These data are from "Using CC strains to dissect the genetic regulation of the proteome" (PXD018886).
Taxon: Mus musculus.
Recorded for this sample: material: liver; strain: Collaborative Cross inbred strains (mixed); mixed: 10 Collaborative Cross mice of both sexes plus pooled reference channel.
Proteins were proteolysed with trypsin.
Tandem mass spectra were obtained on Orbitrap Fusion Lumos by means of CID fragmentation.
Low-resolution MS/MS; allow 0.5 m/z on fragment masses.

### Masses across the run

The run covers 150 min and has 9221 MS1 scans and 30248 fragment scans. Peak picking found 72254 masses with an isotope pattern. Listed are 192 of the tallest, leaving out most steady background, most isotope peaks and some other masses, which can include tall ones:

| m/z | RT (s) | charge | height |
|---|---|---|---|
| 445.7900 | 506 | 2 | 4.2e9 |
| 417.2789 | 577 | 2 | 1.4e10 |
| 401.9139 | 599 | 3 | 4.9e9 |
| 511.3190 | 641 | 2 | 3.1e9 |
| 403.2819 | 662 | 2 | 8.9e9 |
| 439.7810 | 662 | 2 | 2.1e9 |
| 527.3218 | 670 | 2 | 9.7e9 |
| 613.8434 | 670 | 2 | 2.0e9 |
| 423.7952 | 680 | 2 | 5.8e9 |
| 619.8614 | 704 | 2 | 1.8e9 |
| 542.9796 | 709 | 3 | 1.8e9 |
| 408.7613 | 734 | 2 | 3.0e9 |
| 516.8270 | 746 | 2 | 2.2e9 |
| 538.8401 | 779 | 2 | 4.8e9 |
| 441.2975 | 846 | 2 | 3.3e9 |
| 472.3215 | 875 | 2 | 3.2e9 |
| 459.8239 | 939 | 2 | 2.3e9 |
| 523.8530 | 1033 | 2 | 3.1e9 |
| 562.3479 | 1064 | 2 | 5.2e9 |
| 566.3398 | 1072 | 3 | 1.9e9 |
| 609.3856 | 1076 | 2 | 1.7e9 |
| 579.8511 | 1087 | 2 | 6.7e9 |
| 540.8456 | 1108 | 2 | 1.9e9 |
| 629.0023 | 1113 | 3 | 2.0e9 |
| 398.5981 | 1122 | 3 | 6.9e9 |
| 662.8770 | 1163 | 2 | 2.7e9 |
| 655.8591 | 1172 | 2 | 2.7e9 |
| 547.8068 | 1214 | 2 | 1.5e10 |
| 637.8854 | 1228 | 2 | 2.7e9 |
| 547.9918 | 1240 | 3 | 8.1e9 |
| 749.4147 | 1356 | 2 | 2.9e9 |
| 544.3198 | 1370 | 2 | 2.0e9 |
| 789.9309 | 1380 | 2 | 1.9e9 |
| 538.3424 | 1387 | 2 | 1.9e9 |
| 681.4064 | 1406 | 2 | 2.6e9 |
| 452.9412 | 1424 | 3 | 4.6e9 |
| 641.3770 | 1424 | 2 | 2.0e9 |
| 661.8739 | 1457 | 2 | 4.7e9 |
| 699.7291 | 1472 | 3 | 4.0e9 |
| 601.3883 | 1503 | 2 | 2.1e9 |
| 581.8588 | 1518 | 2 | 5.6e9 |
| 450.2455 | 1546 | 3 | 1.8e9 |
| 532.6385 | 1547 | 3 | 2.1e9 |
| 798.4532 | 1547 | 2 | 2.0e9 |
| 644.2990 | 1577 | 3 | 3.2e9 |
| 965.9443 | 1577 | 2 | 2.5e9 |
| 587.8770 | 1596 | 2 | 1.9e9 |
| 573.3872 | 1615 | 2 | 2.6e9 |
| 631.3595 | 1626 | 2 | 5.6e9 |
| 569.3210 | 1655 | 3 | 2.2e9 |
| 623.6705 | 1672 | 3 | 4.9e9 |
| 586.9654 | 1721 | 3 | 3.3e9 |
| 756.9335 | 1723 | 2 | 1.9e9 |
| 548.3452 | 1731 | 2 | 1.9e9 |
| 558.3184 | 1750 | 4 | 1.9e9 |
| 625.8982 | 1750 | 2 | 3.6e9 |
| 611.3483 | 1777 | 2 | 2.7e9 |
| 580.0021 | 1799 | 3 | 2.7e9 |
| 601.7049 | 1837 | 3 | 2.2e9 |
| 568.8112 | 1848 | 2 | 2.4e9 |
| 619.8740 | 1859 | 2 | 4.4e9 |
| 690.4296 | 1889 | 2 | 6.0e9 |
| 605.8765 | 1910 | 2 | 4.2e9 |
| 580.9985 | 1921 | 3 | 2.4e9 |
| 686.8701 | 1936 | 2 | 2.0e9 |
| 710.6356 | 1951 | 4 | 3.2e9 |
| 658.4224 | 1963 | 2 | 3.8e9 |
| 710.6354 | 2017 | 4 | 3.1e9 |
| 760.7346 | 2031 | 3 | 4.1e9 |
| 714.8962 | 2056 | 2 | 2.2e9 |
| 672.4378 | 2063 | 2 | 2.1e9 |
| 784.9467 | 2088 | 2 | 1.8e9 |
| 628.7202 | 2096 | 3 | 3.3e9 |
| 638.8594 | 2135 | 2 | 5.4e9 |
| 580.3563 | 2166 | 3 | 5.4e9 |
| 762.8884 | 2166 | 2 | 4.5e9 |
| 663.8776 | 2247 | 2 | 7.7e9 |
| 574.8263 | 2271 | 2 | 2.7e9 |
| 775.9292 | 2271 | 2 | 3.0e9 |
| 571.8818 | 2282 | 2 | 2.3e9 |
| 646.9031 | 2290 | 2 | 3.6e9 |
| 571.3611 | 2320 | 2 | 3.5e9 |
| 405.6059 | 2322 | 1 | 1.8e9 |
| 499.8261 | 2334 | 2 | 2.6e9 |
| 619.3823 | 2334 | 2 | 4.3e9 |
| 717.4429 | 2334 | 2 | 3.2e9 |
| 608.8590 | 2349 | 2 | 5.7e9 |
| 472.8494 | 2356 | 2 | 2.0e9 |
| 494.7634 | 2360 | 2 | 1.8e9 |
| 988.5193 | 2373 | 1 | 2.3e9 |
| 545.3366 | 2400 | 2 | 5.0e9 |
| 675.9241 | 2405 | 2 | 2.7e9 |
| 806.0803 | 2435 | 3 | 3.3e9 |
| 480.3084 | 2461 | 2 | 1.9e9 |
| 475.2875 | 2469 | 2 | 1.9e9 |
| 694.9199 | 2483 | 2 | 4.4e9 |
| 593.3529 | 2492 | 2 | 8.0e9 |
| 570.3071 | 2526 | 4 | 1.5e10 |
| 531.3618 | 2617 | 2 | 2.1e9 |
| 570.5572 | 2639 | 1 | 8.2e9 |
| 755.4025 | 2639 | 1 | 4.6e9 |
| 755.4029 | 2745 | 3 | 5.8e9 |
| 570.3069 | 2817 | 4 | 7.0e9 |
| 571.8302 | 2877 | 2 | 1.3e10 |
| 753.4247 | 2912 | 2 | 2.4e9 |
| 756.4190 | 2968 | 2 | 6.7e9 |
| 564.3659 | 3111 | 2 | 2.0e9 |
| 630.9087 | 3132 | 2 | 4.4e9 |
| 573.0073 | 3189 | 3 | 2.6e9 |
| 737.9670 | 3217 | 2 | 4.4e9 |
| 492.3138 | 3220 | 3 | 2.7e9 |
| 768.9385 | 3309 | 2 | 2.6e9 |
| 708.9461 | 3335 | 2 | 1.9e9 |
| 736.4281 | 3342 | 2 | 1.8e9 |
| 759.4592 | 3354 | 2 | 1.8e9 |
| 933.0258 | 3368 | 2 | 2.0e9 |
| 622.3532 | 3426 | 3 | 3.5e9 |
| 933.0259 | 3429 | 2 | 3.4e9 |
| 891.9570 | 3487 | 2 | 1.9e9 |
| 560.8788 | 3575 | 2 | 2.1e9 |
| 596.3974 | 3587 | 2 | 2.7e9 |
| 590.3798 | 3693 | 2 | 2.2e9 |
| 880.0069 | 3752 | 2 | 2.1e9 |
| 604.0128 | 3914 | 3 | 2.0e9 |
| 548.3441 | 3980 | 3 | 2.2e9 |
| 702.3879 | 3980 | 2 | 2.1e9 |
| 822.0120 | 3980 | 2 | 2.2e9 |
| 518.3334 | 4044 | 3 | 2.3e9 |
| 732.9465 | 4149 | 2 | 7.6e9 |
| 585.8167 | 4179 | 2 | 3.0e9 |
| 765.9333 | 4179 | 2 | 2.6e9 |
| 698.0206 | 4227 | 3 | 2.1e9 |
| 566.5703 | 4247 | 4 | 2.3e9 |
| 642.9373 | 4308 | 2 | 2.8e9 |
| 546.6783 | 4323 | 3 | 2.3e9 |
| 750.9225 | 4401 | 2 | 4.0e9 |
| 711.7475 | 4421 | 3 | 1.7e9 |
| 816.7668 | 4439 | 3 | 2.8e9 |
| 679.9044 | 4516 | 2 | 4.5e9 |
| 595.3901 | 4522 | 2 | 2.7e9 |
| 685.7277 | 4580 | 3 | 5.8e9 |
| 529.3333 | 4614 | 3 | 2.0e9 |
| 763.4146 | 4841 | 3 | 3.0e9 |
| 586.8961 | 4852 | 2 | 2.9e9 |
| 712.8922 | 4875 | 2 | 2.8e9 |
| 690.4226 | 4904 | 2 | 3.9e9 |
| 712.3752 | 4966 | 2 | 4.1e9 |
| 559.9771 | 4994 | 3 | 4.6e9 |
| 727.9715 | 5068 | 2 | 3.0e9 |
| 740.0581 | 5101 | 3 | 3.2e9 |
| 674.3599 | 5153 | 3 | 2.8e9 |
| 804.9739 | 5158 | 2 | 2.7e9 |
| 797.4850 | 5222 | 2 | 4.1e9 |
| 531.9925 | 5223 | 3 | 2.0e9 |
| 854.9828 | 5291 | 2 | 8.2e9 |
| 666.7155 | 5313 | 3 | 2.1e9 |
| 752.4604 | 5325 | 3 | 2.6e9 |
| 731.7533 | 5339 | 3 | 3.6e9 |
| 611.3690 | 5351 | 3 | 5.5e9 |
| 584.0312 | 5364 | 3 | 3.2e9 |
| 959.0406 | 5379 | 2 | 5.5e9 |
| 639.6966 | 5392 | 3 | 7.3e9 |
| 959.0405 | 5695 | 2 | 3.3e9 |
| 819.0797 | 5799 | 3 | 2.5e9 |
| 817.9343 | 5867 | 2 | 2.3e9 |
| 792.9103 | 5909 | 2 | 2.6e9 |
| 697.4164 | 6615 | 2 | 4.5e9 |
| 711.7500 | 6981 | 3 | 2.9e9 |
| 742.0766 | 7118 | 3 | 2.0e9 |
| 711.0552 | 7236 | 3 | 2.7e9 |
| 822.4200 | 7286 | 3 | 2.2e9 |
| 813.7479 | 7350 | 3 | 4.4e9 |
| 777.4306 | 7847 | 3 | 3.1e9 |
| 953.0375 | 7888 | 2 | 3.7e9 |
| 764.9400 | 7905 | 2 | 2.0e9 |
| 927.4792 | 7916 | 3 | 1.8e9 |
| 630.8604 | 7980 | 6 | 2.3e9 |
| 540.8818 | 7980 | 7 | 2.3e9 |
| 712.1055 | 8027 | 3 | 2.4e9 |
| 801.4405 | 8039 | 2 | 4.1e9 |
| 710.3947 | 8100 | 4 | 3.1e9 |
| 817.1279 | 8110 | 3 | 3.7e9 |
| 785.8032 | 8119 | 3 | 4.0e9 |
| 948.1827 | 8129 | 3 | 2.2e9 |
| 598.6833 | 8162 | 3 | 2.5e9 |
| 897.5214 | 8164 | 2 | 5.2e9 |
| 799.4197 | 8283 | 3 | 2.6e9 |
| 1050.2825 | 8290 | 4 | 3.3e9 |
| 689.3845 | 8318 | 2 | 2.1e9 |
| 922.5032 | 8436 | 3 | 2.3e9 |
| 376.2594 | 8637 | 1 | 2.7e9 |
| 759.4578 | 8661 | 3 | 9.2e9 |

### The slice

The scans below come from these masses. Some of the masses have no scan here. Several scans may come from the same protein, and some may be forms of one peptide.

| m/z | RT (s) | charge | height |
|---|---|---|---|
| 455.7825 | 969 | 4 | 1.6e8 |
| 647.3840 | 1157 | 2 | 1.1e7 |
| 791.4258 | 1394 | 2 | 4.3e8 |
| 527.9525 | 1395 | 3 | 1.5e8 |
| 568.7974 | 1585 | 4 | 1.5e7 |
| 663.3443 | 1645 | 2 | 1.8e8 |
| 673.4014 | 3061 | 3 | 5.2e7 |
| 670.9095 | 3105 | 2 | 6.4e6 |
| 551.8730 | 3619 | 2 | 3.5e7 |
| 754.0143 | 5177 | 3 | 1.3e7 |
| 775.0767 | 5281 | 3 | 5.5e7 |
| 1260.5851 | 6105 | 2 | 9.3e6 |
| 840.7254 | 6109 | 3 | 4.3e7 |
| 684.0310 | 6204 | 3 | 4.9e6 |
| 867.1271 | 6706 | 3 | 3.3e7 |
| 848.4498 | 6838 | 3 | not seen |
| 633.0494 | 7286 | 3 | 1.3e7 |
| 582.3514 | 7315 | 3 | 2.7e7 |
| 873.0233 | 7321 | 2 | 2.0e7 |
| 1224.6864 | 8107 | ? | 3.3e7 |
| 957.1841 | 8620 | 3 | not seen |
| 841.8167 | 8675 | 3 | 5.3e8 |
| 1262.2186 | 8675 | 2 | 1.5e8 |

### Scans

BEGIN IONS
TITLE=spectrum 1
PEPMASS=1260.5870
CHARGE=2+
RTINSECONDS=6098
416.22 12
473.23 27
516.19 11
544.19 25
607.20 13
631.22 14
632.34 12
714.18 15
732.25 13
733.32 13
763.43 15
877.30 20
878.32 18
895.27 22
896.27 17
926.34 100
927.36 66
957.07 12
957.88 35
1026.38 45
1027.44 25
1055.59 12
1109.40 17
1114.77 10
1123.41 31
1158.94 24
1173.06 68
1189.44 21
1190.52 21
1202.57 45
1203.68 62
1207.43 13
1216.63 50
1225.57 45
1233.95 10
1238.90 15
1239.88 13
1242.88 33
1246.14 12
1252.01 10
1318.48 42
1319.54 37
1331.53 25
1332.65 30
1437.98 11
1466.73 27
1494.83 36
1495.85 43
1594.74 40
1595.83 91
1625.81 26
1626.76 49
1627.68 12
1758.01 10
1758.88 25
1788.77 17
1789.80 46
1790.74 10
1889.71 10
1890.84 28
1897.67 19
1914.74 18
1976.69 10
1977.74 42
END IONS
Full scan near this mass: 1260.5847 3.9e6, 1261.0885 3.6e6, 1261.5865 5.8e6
Fragment matches:
416.22 → b(2)
473.23 → b(3)
516.19 → a(4)
544.19 → b(4)
607.20 → y(6)
631.22 → b(5)
714.18 → b(6)-H2O
732.25 → b(6)
763.43 → y(7)
877.30 → b(7)-H2O
895.27 → b(7) or y(14)(2+)
926.34 → y(8)
927.36 → y(8) isotope
1026.38 → b(8)
1027.44 → b(8) isotope
1055.59 → y(9)
1189.44 → b(9)
1202.57 → y(10)
1318.48 → b(10)
1319.54 → b(10) isotope
1331.53 → y(11)
1494.83 → y(12)
1594.74 → b(12)
1625.81 → y(13)
1788.77 → y(14)
1889.71 → y(15)
1976.69 → y(16)
Rank 1: [+229.1629]-DAGASTYMYEFEYRPSFVSA - 99%

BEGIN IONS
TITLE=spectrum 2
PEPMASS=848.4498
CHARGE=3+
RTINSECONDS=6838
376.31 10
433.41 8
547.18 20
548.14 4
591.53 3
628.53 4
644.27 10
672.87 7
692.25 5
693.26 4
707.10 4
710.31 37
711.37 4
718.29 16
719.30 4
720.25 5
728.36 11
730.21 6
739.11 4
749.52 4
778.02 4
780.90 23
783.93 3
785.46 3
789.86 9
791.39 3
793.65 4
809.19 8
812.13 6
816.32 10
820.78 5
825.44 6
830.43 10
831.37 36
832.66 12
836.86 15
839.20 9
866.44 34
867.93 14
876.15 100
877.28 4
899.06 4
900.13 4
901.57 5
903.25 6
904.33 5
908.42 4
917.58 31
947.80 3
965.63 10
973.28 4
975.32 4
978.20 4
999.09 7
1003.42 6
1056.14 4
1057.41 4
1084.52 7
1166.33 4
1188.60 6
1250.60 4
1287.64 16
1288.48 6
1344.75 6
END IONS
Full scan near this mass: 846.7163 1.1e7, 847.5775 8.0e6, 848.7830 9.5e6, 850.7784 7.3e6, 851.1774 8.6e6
Fragment matches:
376.31 → y(1)
433.41 → y(2)
547.18 → y(3)
548.14 → y(3) isotope
644.27 → b(9)(2+)
672.87 → b(10)(2+)
710.31 → y(4)
711.37 → y(4) isotope
718.29 → b(4)
719.30 → b(4) isotope
780.90 → b(12)-H2O(2+)
789.86 → b(12)(2+)
791.39 → y(5)-H2O
830.43 → b(13)-H2O(2+)
831.37 → b(5)
839.20 → b(13)(2+)
866.44 → y(6)
867.93 → b(14)(2+)
917.58 → b(15)(2+)
965.63 → y(7)
999.09 → b(16)(2+)
1056.14 → b(17)(2+)
1057.41 → b(7)
1084.52 → b(18)(2+)
1188.60 → b(8)
1287.64 → b(9)
1288.48 → b(9) isotope
1344.75 → b(10)
Rank 1: [+229.1629]-DM[+15.9949]IILPEMVGSM[+15.9949]VGVYNGK[+229.1629] - 99%

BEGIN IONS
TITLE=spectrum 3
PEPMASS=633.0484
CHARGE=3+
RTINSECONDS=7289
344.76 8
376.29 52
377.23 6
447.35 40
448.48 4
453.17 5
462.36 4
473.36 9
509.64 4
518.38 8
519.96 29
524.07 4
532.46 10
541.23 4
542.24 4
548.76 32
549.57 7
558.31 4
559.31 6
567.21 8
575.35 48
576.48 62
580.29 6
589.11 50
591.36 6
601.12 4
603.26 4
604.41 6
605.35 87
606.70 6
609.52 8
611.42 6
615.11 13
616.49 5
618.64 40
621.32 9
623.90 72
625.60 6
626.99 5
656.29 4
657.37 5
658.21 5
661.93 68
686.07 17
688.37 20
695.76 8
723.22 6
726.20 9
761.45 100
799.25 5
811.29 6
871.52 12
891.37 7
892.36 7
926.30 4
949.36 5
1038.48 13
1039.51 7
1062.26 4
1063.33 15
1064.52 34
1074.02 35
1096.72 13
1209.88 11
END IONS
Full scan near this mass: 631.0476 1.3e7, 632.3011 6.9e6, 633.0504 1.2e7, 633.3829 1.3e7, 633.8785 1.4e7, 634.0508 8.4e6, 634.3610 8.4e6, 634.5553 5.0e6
Fragment matches:
344.76 → y(4)(2+)
376.29 → y(1)
377.23 → y(1) isotope
447.35 → y(2)
448.48 → y(2) isotope
548.76 → b(8)(2+)
575.35 → y(3)
605.35 → b(9)(2+)
625.60 → b(4)
661.93 → b(10)(2+)
688.37 → y(4)
726.20 → b(11)(2+)
761.45 → b(12)(2+)
1096.72 → b(8)
1209.88 → b(9)
Rank 1: [+229.1629]-NPALWDLGIIQAK[+229.1629] - 99%

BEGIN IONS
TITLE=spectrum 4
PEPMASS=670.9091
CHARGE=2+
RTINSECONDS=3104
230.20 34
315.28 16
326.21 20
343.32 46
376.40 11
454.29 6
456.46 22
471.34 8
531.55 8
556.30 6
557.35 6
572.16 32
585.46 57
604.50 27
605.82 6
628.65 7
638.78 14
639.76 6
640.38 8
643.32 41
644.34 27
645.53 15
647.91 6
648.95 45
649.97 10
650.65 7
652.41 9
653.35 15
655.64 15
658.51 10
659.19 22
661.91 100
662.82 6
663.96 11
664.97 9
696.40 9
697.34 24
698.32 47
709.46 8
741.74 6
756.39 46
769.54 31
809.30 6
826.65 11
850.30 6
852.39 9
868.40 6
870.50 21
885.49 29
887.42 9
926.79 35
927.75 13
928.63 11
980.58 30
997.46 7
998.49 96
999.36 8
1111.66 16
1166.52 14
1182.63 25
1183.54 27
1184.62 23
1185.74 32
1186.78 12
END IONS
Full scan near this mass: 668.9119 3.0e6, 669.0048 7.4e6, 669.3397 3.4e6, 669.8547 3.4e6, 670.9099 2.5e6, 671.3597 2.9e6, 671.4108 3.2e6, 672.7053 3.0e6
Fragment matches:
315.28 → a(1)
326.21 → y(3)-NH3
343.32 → b(1) or y(3)
454.29 → y(4)-NH3
456.46 → b(2)
471.34 → y(4)
572.16 → y(5)
585.46 → b(3)
643.32 → y(6)
661.91 → p-H2O(2+)
698.32 → b(4)
756.39 → y(7)
769.54 → b(5)
852.39 → b(6)-H2O
868.40 → y(8)-NH3
870.50 → b(6)
885.49 → y(8)
980.58 → b(7)-H2O
998.49 → y(9)
999.36 → y(9) isotope
1166.52 → b(9)
Rank 1: [+229.1629]-LLELATQPAR - 99%

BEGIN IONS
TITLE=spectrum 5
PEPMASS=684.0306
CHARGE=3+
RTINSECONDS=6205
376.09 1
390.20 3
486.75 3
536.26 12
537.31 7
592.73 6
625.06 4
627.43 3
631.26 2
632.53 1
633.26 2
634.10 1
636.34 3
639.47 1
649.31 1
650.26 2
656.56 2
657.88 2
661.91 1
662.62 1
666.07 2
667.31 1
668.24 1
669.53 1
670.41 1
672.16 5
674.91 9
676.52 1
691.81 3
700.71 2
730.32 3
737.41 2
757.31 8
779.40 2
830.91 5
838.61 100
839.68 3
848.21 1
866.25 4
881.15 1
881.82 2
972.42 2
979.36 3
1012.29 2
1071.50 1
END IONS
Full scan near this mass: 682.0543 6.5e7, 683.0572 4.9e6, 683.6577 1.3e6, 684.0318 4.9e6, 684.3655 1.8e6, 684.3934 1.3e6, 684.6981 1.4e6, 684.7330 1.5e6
Fragment matches:
390.20 → y(3)
486.75 → b(8)(2+)
536.26 → b(9)(2+)
592.73 → b(10)(2+)
627.43 → b(11)-H2O(2+)
633.26 → y(5)-NH3
634.10 → y(5)-NH3 isotope
636.34 → b(11)(2+)
691.81 → b(12)-H2O(2+)
700.71 → b(12)(2+)
730.32 → b(5)
757.31 → b(13)(2+)
779.40 → y(6)
830.91 → b(14)(2+)
866.25 → y(7)
979.36 → y(8)
Rank 1: [+229.1629]-SQDAVGGQVLSELFTNR - 90%

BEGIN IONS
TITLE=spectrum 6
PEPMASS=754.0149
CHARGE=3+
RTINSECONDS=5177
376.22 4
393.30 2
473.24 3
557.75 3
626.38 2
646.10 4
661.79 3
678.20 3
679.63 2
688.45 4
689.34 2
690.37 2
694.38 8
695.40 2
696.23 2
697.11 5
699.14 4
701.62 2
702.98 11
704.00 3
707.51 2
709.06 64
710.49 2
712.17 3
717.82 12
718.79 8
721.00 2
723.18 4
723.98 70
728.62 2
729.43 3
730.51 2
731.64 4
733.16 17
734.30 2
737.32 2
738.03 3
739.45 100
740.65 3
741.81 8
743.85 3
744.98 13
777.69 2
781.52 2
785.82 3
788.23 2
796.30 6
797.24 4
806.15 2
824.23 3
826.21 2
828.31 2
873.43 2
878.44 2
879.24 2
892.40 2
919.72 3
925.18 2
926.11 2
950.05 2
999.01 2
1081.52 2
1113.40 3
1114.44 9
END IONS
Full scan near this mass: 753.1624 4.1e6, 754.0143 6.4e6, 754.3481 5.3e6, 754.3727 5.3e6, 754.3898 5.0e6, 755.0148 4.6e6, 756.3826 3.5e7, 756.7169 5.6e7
Fragment matches: nothing assigned
Rank 1: unknown

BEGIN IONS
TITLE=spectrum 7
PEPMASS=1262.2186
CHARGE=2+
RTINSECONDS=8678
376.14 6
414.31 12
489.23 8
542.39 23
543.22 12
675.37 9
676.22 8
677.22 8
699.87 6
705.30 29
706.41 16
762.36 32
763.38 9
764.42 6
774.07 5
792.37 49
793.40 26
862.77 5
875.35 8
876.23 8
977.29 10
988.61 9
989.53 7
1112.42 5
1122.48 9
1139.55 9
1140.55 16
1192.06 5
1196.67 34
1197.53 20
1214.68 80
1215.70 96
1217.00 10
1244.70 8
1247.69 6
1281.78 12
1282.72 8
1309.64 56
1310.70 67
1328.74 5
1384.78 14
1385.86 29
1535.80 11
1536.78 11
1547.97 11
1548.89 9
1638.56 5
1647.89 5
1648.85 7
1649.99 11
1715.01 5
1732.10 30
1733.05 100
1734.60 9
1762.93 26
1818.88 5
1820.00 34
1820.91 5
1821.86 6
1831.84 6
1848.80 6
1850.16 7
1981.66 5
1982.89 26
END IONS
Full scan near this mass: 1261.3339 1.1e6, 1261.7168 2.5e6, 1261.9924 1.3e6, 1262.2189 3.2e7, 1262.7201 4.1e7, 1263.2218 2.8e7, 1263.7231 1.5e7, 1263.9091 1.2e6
Fragment matches:
376.14 → y(1)
414.31 → b(2)
489.23 → y(2)
542.39 → b(3)
675.37 → y(3)
677.22 → a(4)
705.30 → b(4)
706.41 → b(4) isotope
762.36 → y(4)
763.38 → y(4) isotope
792.37 → b(5)
793.40 → b(5) isotope
875.35 → y(5)
988.61 → y(6)
989.53 → y(6) isotope
1112.42 → y(17)(2+)
1122.48 → b(8)-NH3
1139.55 → b(8)
1196.67 → b(9)
1197.53 → b(9) isotope
1214.68 → y(8)
1309.64 → b(10)
1310.70 → y(9)-NH3
1384.78 → y(10)
1535.80 → b(12)
1536.78 → b(12) isotope
1547.97 → y(11)
1548.89 → y(11) isotope
1648.85 → b(13)
1715.01 → y(13)-NH3
1732.10 → y(13)
1818.88 → y(14)
1831.84 → b(15)-NH3
1848.80 → b(15)
Rank 1: [+229.1629]-ALQYSPSYGIPELLSWLK[+229.1629] - 99%

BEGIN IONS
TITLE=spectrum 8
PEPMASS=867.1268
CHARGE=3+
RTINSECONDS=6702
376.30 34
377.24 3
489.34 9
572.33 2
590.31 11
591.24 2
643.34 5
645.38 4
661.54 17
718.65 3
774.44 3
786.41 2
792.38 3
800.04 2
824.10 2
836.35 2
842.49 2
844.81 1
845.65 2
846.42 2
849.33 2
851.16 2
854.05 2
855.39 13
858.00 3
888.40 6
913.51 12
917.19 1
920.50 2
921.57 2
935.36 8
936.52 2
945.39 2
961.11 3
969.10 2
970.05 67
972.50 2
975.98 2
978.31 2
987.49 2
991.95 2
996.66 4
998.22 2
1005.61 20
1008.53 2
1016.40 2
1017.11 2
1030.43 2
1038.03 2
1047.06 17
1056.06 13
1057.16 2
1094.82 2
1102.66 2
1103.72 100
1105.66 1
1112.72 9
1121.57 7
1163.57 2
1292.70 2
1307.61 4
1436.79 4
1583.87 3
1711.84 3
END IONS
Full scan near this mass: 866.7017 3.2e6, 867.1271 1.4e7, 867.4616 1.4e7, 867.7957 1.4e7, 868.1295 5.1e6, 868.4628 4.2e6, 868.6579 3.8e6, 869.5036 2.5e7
Fragment matches:
376.30 → y(1)
377.24 → y(1) isotope
489.34 → y(2)
590.31 → y(3)
591.24 → y(3) isotope
643.34 → y(4)-H2O
645.38 → b(11)-H2O(2+)
661.54 → y(4)
774.44 → y(5)
792.38 → b(13)(2+)
836.35 → a(6)
888.40 → y(6)
913.51 → b(15)(2+)
935.36 → b(7)
936.52 → b(7) isotope
961.11 → b(16)-H2O(2+)
970.05 → b(16)(2+)
996.66 → b(17)-H2O(2+)
1005.61 → b(17)(2+)
1047.06 → b(18)-H2O(2+)
1056.06 → b(18)(2+)
1103.72 → b(19)-H2O(2+) or y(19)(2+)
1112.72 → b(19)(2+)
1121.57 → b(9)
1163.57 → y(8)
1307.61 → b(11)
1436.79 → b(12)
1583.87 → b(13)
1711.84 → b(14)
Rank 1: [+229.1629]-YGEDGLAGESVEFQNLATLK[+229.1629] - 99%

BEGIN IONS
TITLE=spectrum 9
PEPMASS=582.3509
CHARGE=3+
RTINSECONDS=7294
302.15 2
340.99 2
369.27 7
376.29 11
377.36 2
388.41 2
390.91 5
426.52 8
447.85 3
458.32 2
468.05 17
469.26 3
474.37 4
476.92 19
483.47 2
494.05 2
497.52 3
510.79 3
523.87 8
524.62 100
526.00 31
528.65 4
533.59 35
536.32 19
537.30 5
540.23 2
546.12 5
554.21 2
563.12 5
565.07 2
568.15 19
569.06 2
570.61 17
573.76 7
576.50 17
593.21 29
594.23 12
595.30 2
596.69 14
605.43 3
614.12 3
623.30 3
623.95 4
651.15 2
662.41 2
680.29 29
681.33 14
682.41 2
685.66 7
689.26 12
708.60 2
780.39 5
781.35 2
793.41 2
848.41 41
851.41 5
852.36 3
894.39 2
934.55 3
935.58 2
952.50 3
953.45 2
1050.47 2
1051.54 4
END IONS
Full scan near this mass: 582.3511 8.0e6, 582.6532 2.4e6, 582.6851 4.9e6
Fragment matches:
376.29 → y(1)
377.36 → y(1) isotope
447.85 → y(6)(2+)
468.05 → b(8)-H2O(2+)
476.92 → b(8)(2+)
524.62 → b(9)-H2O(2+)
533.59 → b(9)(2+)
536.32 → y(2)
537.30 → y(2) isotope
568.15 → b(4)
569.06 → b(4) isotope
576.50 → p-H2O(3+)
593.21 → y(3)
594.23 → y(3) isotope
596.69 → b(11)-H2O(2+) or b(11)-NH3(2+)
605.43 → b(11)(2+)
680.29 → y(4)
780.39 → b(6)
781.35 → b(6) isotope
793.41 → y(5)
851.41 → b(7)
894.39 → y(6)
934.55 → b(8)-H2O
935.58 → b(8)-H2O isotope
952.50 → b(8)
953.45 → b(8) isotope
Rank 1: [+229.1629]-PIAGLVATLSGC[+57.0215]K[+229.1629] - 99%

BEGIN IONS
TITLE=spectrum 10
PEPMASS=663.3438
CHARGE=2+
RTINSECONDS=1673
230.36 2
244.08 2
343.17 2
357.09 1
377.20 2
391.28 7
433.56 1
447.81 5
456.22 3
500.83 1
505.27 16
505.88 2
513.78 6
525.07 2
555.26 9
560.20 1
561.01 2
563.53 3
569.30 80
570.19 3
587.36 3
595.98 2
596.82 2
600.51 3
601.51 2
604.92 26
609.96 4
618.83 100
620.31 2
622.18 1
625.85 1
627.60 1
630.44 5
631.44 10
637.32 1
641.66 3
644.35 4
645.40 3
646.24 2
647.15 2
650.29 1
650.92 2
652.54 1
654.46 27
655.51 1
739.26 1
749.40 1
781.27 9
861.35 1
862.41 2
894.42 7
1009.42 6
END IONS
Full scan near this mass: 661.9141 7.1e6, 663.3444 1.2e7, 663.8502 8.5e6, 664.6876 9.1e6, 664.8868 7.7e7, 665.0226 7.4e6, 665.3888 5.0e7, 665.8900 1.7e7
Fragment matches:
391.28 → b(5)(2+)
447.81 → b(6)(2+)
505.27 → b(7)(2+)
569.30 → b(3)-H2O or b(8)(2+)
587.36 → b(3)
618.83 → b(9)(2+)
644.35 → b(4)
654.46 → p-H2O(2+)
781.27 → b(5)
894.42 → b(6)
1009.42 → b(7)
Rank 1: [+229.1629]-GNWGHLDQVA - 99%

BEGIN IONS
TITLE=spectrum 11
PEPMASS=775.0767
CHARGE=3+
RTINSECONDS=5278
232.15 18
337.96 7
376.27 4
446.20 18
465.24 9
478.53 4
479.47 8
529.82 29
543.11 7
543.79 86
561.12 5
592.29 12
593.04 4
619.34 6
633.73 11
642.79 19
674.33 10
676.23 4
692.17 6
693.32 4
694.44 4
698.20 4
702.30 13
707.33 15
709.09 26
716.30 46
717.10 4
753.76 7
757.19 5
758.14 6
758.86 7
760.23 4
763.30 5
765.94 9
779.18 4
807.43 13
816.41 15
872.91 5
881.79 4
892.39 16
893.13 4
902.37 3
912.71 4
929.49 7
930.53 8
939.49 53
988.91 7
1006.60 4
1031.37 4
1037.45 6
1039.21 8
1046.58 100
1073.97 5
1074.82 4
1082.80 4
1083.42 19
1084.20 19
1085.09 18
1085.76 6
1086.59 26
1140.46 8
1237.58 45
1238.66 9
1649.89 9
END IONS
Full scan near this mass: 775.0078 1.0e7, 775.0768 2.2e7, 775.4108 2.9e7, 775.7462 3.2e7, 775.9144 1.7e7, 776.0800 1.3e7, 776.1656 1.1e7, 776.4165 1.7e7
Fragment matches:
232.15 → y(2)
446.20 → y(4)
479.47 → b(4)(2+)
543.79 → b(5)(2+)
561.12 → y(5)
592.29 → b(6)(2+)
619.34 → y(11)(2+)
642.79 → b(7)(2+)
674.33 → b(2) or y(6)-H2O
692.17 → y(6)
707.33 → b(8)-H2O(2+)
716.30 → b(8)(2+)
779.18 → y(7)
807.43 → b(10)-H2O(2+)
816.41 → b(10)(2+) or y(14)-H2O(2+)
872.91 → b(11)-H2O(2+)
892.39 → y(8)
930.53 → b(12)-H2O(2+)
939.49 → b(12)(2+)
988.91 → b(13)(2+)
1046.58 → b(14)(2+)
1086.59 → b(5)
1140.46 → y(10)
1237.58 → y(11)
1238.66 → y(11) isotope
1649.89 → y(14)
Rank 1: [+229.1629]-SK[+229.1629]PWEPTFLSMDVDGR - 99%

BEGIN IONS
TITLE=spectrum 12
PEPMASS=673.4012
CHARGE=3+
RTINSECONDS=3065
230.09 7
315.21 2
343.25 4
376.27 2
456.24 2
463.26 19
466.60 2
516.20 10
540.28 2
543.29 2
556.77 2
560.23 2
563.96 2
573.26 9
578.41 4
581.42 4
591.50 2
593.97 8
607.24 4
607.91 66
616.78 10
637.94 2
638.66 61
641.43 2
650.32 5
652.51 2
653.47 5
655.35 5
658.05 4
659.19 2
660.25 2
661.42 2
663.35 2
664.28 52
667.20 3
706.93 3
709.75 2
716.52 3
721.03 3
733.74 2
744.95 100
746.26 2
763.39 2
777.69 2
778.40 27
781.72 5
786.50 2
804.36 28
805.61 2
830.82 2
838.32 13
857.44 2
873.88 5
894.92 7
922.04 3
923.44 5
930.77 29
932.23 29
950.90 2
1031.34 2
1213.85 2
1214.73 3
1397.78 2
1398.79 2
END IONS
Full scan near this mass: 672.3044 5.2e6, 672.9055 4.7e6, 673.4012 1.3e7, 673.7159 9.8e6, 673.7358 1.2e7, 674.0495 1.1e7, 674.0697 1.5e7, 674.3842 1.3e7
Fragment matches:
315.21 → a(1)
343.25 → b(1)
376.27 → y(1)
456.24 → b(2)
463.26 → y(2)
573.26 → y(6)-NH3(2+)
578.41 → y(3)
581.42 → y(6)(2+)
607.91 → b(6)(2+)
653.47 → b(4)-H2O
721.03 → b(8)(2+)
778.40 → b(9)(2+)
804.36 → y(5)
838.32 → y(10)(2+)
857.44 → b(5)
1214.73 → b(6)
Rank 1: [+229.1629]-ILSQWK[+229.1629]PEDSK[+229.1629] - 99%

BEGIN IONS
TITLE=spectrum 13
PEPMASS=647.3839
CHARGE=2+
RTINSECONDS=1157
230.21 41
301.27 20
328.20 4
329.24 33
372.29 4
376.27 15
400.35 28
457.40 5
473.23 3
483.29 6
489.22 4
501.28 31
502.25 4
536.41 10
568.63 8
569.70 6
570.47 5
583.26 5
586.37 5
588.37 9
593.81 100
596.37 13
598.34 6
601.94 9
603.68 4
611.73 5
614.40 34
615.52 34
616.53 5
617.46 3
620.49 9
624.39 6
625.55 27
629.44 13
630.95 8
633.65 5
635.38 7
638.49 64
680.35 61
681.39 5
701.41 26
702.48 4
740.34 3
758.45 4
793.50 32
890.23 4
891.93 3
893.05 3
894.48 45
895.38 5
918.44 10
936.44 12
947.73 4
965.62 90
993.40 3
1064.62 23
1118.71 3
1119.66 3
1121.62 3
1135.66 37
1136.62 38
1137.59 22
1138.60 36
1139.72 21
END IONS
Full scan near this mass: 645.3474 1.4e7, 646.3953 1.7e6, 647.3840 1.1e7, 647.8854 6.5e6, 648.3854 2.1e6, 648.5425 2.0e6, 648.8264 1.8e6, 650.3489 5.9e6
Compared with scan 9, the neutral mass is about 451.28 Da lighter. Recurring here: that scan's y(1), y(2), y(4), y(5) and y(6). Moved by the same mass: scan 9's b(6) to 329.24 (b(1) here), b(7) to 400.35 (b(2) here), b(8) to 501.28 (b(3) here).
Fragment matches:
301.27 → a(1)
329.24 → b(1)
372.29 → a(2)
376.27 → y(1)
400.35 → b(2)
473.23 → a(3)
501.28 → b(3)
502.25 → b(3) isotope
536.41 → y(2)
586.37 → a(4)
596.37 → b(4)-H2O
614.40 → b(4)
638.49 → p-H2O(2+)
680.35 → y(4)
681.39 → y(4) isotope
701.41 → b(5)
702.48 → b(5) isotope
758.45 → b(6)
793.50 → y(5)
894.48 → y(6)
895.38 → y(6) isotope
918.44 → b(7)
965.62 → y(7)
Rank 1: [+229.1629]-VATLSGC[+57.0215]K[+229.1629] - 99%

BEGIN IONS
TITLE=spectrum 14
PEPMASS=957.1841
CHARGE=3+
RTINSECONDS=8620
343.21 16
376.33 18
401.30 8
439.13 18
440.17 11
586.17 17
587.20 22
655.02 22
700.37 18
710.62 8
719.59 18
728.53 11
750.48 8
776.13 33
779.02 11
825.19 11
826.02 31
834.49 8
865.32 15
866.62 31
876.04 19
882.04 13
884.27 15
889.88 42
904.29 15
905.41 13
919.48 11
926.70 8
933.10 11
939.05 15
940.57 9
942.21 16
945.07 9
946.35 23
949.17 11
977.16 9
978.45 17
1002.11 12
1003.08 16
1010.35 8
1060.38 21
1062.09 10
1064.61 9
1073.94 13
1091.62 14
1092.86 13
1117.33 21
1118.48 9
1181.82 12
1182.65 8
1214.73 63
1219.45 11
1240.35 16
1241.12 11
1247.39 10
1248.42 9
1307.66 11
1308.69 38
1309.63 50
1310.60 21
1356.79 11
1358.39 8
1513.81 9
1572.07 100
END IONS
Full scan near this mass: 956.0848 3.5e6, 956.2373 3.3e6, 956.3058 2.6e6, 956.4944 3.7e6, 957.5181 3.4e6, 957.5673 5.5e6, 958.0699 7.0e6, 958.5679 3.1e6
Fragment matches:
343.21 → b(1)
376.33 → y(1)
719.59 → b(11)(2+)
750.48 → y(4)
776.13 → b(12)(2+)
865.32 → y(5)
866.62 → b(6)
889.88 → b(14)(2+)
978.45 → y(6)
1002.11 → y(15)(2+)
1060.38 → b(17)(2+)
1091.62 → y(7)
1117.33 → b(18)(2+)
1181.82 → b(19)(2+)
1247.39 → b(20)(2+)
1309.63 → b(10)
1310.60 → b(10) isotope
Rank 1: [+229.1629]-LESGHLPSMQQLVQILDNEMK[+229.1629] via the M+1 peak - 90%; [+229.1629]-LESGHLPSMQQ[+0.9840]LVQILDNEMK[+229.1629] - 5%
Either deamidation, or the instrument picked a heavier isotope.

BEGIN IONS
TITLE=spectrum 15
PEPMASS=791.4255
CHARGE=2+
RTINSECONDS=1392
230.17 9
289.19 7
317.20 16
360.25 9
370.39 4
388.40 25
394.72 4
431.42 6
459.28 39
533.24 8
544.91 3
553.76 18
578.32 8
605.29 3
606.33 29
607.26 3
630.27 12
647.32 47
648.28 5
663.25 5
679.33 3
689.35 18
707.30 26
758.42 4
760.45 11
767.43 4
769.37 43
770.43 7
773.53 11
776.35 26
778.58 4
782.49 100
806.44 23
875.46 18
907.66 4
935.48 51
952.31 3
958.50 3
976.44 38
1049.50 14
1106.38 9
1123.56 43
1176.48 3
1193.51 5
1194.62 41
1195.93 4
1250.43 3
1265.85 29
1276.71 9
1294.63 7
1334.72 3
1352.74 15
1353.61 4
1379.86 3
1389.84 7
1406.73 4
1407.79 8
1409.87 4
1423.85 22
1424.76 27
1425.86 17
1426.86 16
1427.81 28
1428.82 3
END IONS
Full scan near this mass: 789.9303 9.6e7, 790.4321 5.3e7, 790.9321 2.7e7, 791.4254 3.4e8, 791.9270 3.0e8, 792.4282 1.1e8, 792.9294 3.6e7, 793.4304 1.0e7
Fragment matches:
289.19 → a(1)
317.20 → b(1)
360.25 → a(2)
388.40 → b(2) or y(7)(2+)
459.28 → b(3)
533.24 → y(5)
578.32 → a(4)
606.33 → b(4)
607.26 → b(4) isotope
630.27 → y(6)-NH3
647.32 → y(6)
648.28 → y(6) isotope
679.33 → a(5)
689.35 → b(5)-H2O
707.30 → b(5)
758.42 → y(7)-H2O
776.35 → y(7)
782.49 → p-H2O(2+)
806.44 → b(6)
875.46 → y(8)
935.48 → b(7)
958.50 → y(9)-H2O
976.44 → y(9)
1049.50 → b(8)
1123.56 → y(10)
1193.51 → b(10)
1194.62 → y(11)
1276.71 → b(11)-H2O
1294.63 → b(11)
1389.84 → b(12)-H2O
1407.79 → b(12)
Rank 1: [+229.1629]-SAAFTVENGSTIR - 99%

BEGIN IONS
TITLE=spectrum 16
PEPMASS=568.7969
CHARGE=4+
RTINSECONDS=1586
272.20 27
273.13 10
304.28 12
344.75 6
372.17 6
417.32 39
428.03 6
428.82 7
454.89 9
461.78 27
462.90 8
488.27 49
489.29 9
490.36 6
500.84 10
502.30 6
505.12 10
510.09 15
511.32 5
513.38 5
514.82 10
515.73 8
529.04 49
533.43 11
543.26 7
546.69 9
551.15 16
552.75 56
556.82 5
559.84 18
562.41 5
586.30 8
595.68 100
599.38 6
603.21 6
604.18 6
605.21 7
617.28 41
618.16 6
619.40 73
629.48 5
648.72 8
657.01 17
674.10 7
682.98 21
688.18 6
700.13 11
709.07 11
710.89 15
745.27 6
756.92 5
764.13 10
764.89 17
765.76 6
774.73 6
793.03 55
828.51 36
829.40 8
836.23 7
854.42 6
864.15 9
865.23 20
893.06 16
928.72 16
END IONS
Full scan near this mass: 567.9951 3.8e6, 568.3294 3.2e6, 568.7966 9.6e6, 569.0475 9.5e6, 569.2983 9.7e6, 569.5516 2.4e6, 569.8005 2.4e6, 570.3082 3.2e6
Fragment matches:
304.28 → y(2)
344.75 → y(6)(2+)
417.32 → y(3)
454.89 → y(8)(2+)
488.27 → y(4)
489.29 → y(4) isotope
529.04 → b(14)(3+)
552.75 → b(15)(3+)
595.68 → b(16)(3+)
599.38 → y(5)-H2O
617.28 → y(5)
618.16 → y(5) isotope
619.40 → b(17)(3+)
682.98 → b(12)(2+)
709.07 → y(14)(2+)
710.89 → y(18)(3+)
745.27 → y(7)
793.03 → b(14)(2+)
828.51 → b(15)(2+)
893.06 → b(16)(2+)
928.72 → b(17)(2+)
Rank 1: AAWGK[+229.1629]IGGHGAEYGAEALER - 99%

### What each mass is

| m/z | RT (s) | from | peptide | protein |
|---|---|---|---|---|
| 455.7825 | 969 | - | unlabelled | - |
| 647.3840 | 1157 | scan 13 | [+229.1629]-VATLSGC[+57.0215]K[+229.1629] | Ces1d |
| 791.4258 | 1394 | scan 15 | [+229.1629]-SAAFTVENGSTIR | Aadat |
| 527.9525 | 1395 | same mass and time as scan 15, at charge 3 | [+229.1629]-SAAFTVENGSTIR | Aadat |
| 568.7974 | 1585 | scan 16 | AAWGK[+229.1629]IGGHGAEYGAEALER | Hba (or a close relative) |
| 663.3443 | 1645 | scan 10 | [+229.1629]-GNWGHLDQVA | Ces1d (or a close relative) |
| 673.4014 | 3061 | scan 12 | [+229.1629]-ILSQWK[+229.1629]PEDSK[+229.1629] | Aadat |
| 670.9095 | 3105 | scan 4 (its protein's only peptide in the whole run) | [+229.1629]-LLELATQPAR | Tmem192 (rests on one peptide) |
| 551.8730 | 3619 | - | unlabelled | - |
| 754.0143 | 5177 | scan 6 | unlabelled | - |
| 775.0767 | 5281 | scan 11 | [+229.1629]-SK[+229.1629]PWEPTFLSMDVDGR | Aadat |
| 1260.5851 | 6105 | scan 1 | [+229.1629]-DAGASTYMYEFEYRPSFVSA | Ces1d |
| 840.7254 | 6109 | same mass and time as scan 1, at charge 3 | [+229.1629]-DAGASTYMYEFEYRPSFVSA | Ces1d |
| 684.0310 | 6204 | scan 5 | [+229.1629]-SQDAVGGQVLSELFTNR | Ces1d |
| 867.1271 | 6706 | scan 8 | [+229.1629]-YGEDGLAGESVEFQNLATLK[+229.1629] | Polr2a |
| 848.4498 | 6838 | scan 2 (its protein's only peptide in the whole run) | [+229.1629]-DM[+15.9949]IILPEMVGSM[+15.9949]VGVYNGK[+229.1629] | Rps15 (rests on one peptide) |
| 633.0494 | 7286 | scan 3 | [+229.1629]-NPALWDLGIIQAK[+229.1629] | Kif13b |
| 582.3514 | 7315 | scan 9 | [+229.1629]-PIAGLVATLSGC[+57.0215]K[+229.1629] | Ces1d |
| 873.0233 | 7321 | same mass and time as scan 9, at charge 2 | [+229.1629]-PIAGLVATLSGC[+57.0215]K[+229.1629] | Ces1d |
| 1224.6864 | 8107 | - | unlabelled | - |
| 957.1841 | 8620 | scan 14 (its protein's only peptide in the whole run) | [+229.1629]-LESGHLPSMQQLVQILDNEMK[+229.1629] via the M+1 peak | Selenot (rests on one peptide) |
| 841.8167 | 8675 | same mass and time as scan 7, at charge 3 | [+229.1629]-ALQYSPSYGIPELLSWLK[+229.1629] | Aadat |
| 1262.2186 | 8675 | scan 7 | [+229.1629]-ALQYSPSYGIPELLSWLK[+229.1629] | Aadat |

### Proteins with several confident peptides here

- Scans 1, 5, 9, 10 and 13: 5 peptides of Carboxylesterase 1D (Ces1d, Q8VCT4). These scans cover residues 88-104, 187-196, 262-274 and 437-456 of its 565 residues. 1 of the peptides could also come from a close relative.
- Scans 7, 11, 12 and 15: 4 peptides of Kynurenine/alpha-aminoadipate aminotransferase, mitochondrial (Aadat, Q9WVM8). These scans cover residues 50-62, 71-88, 174-184 and 239-254 of its 425 residues.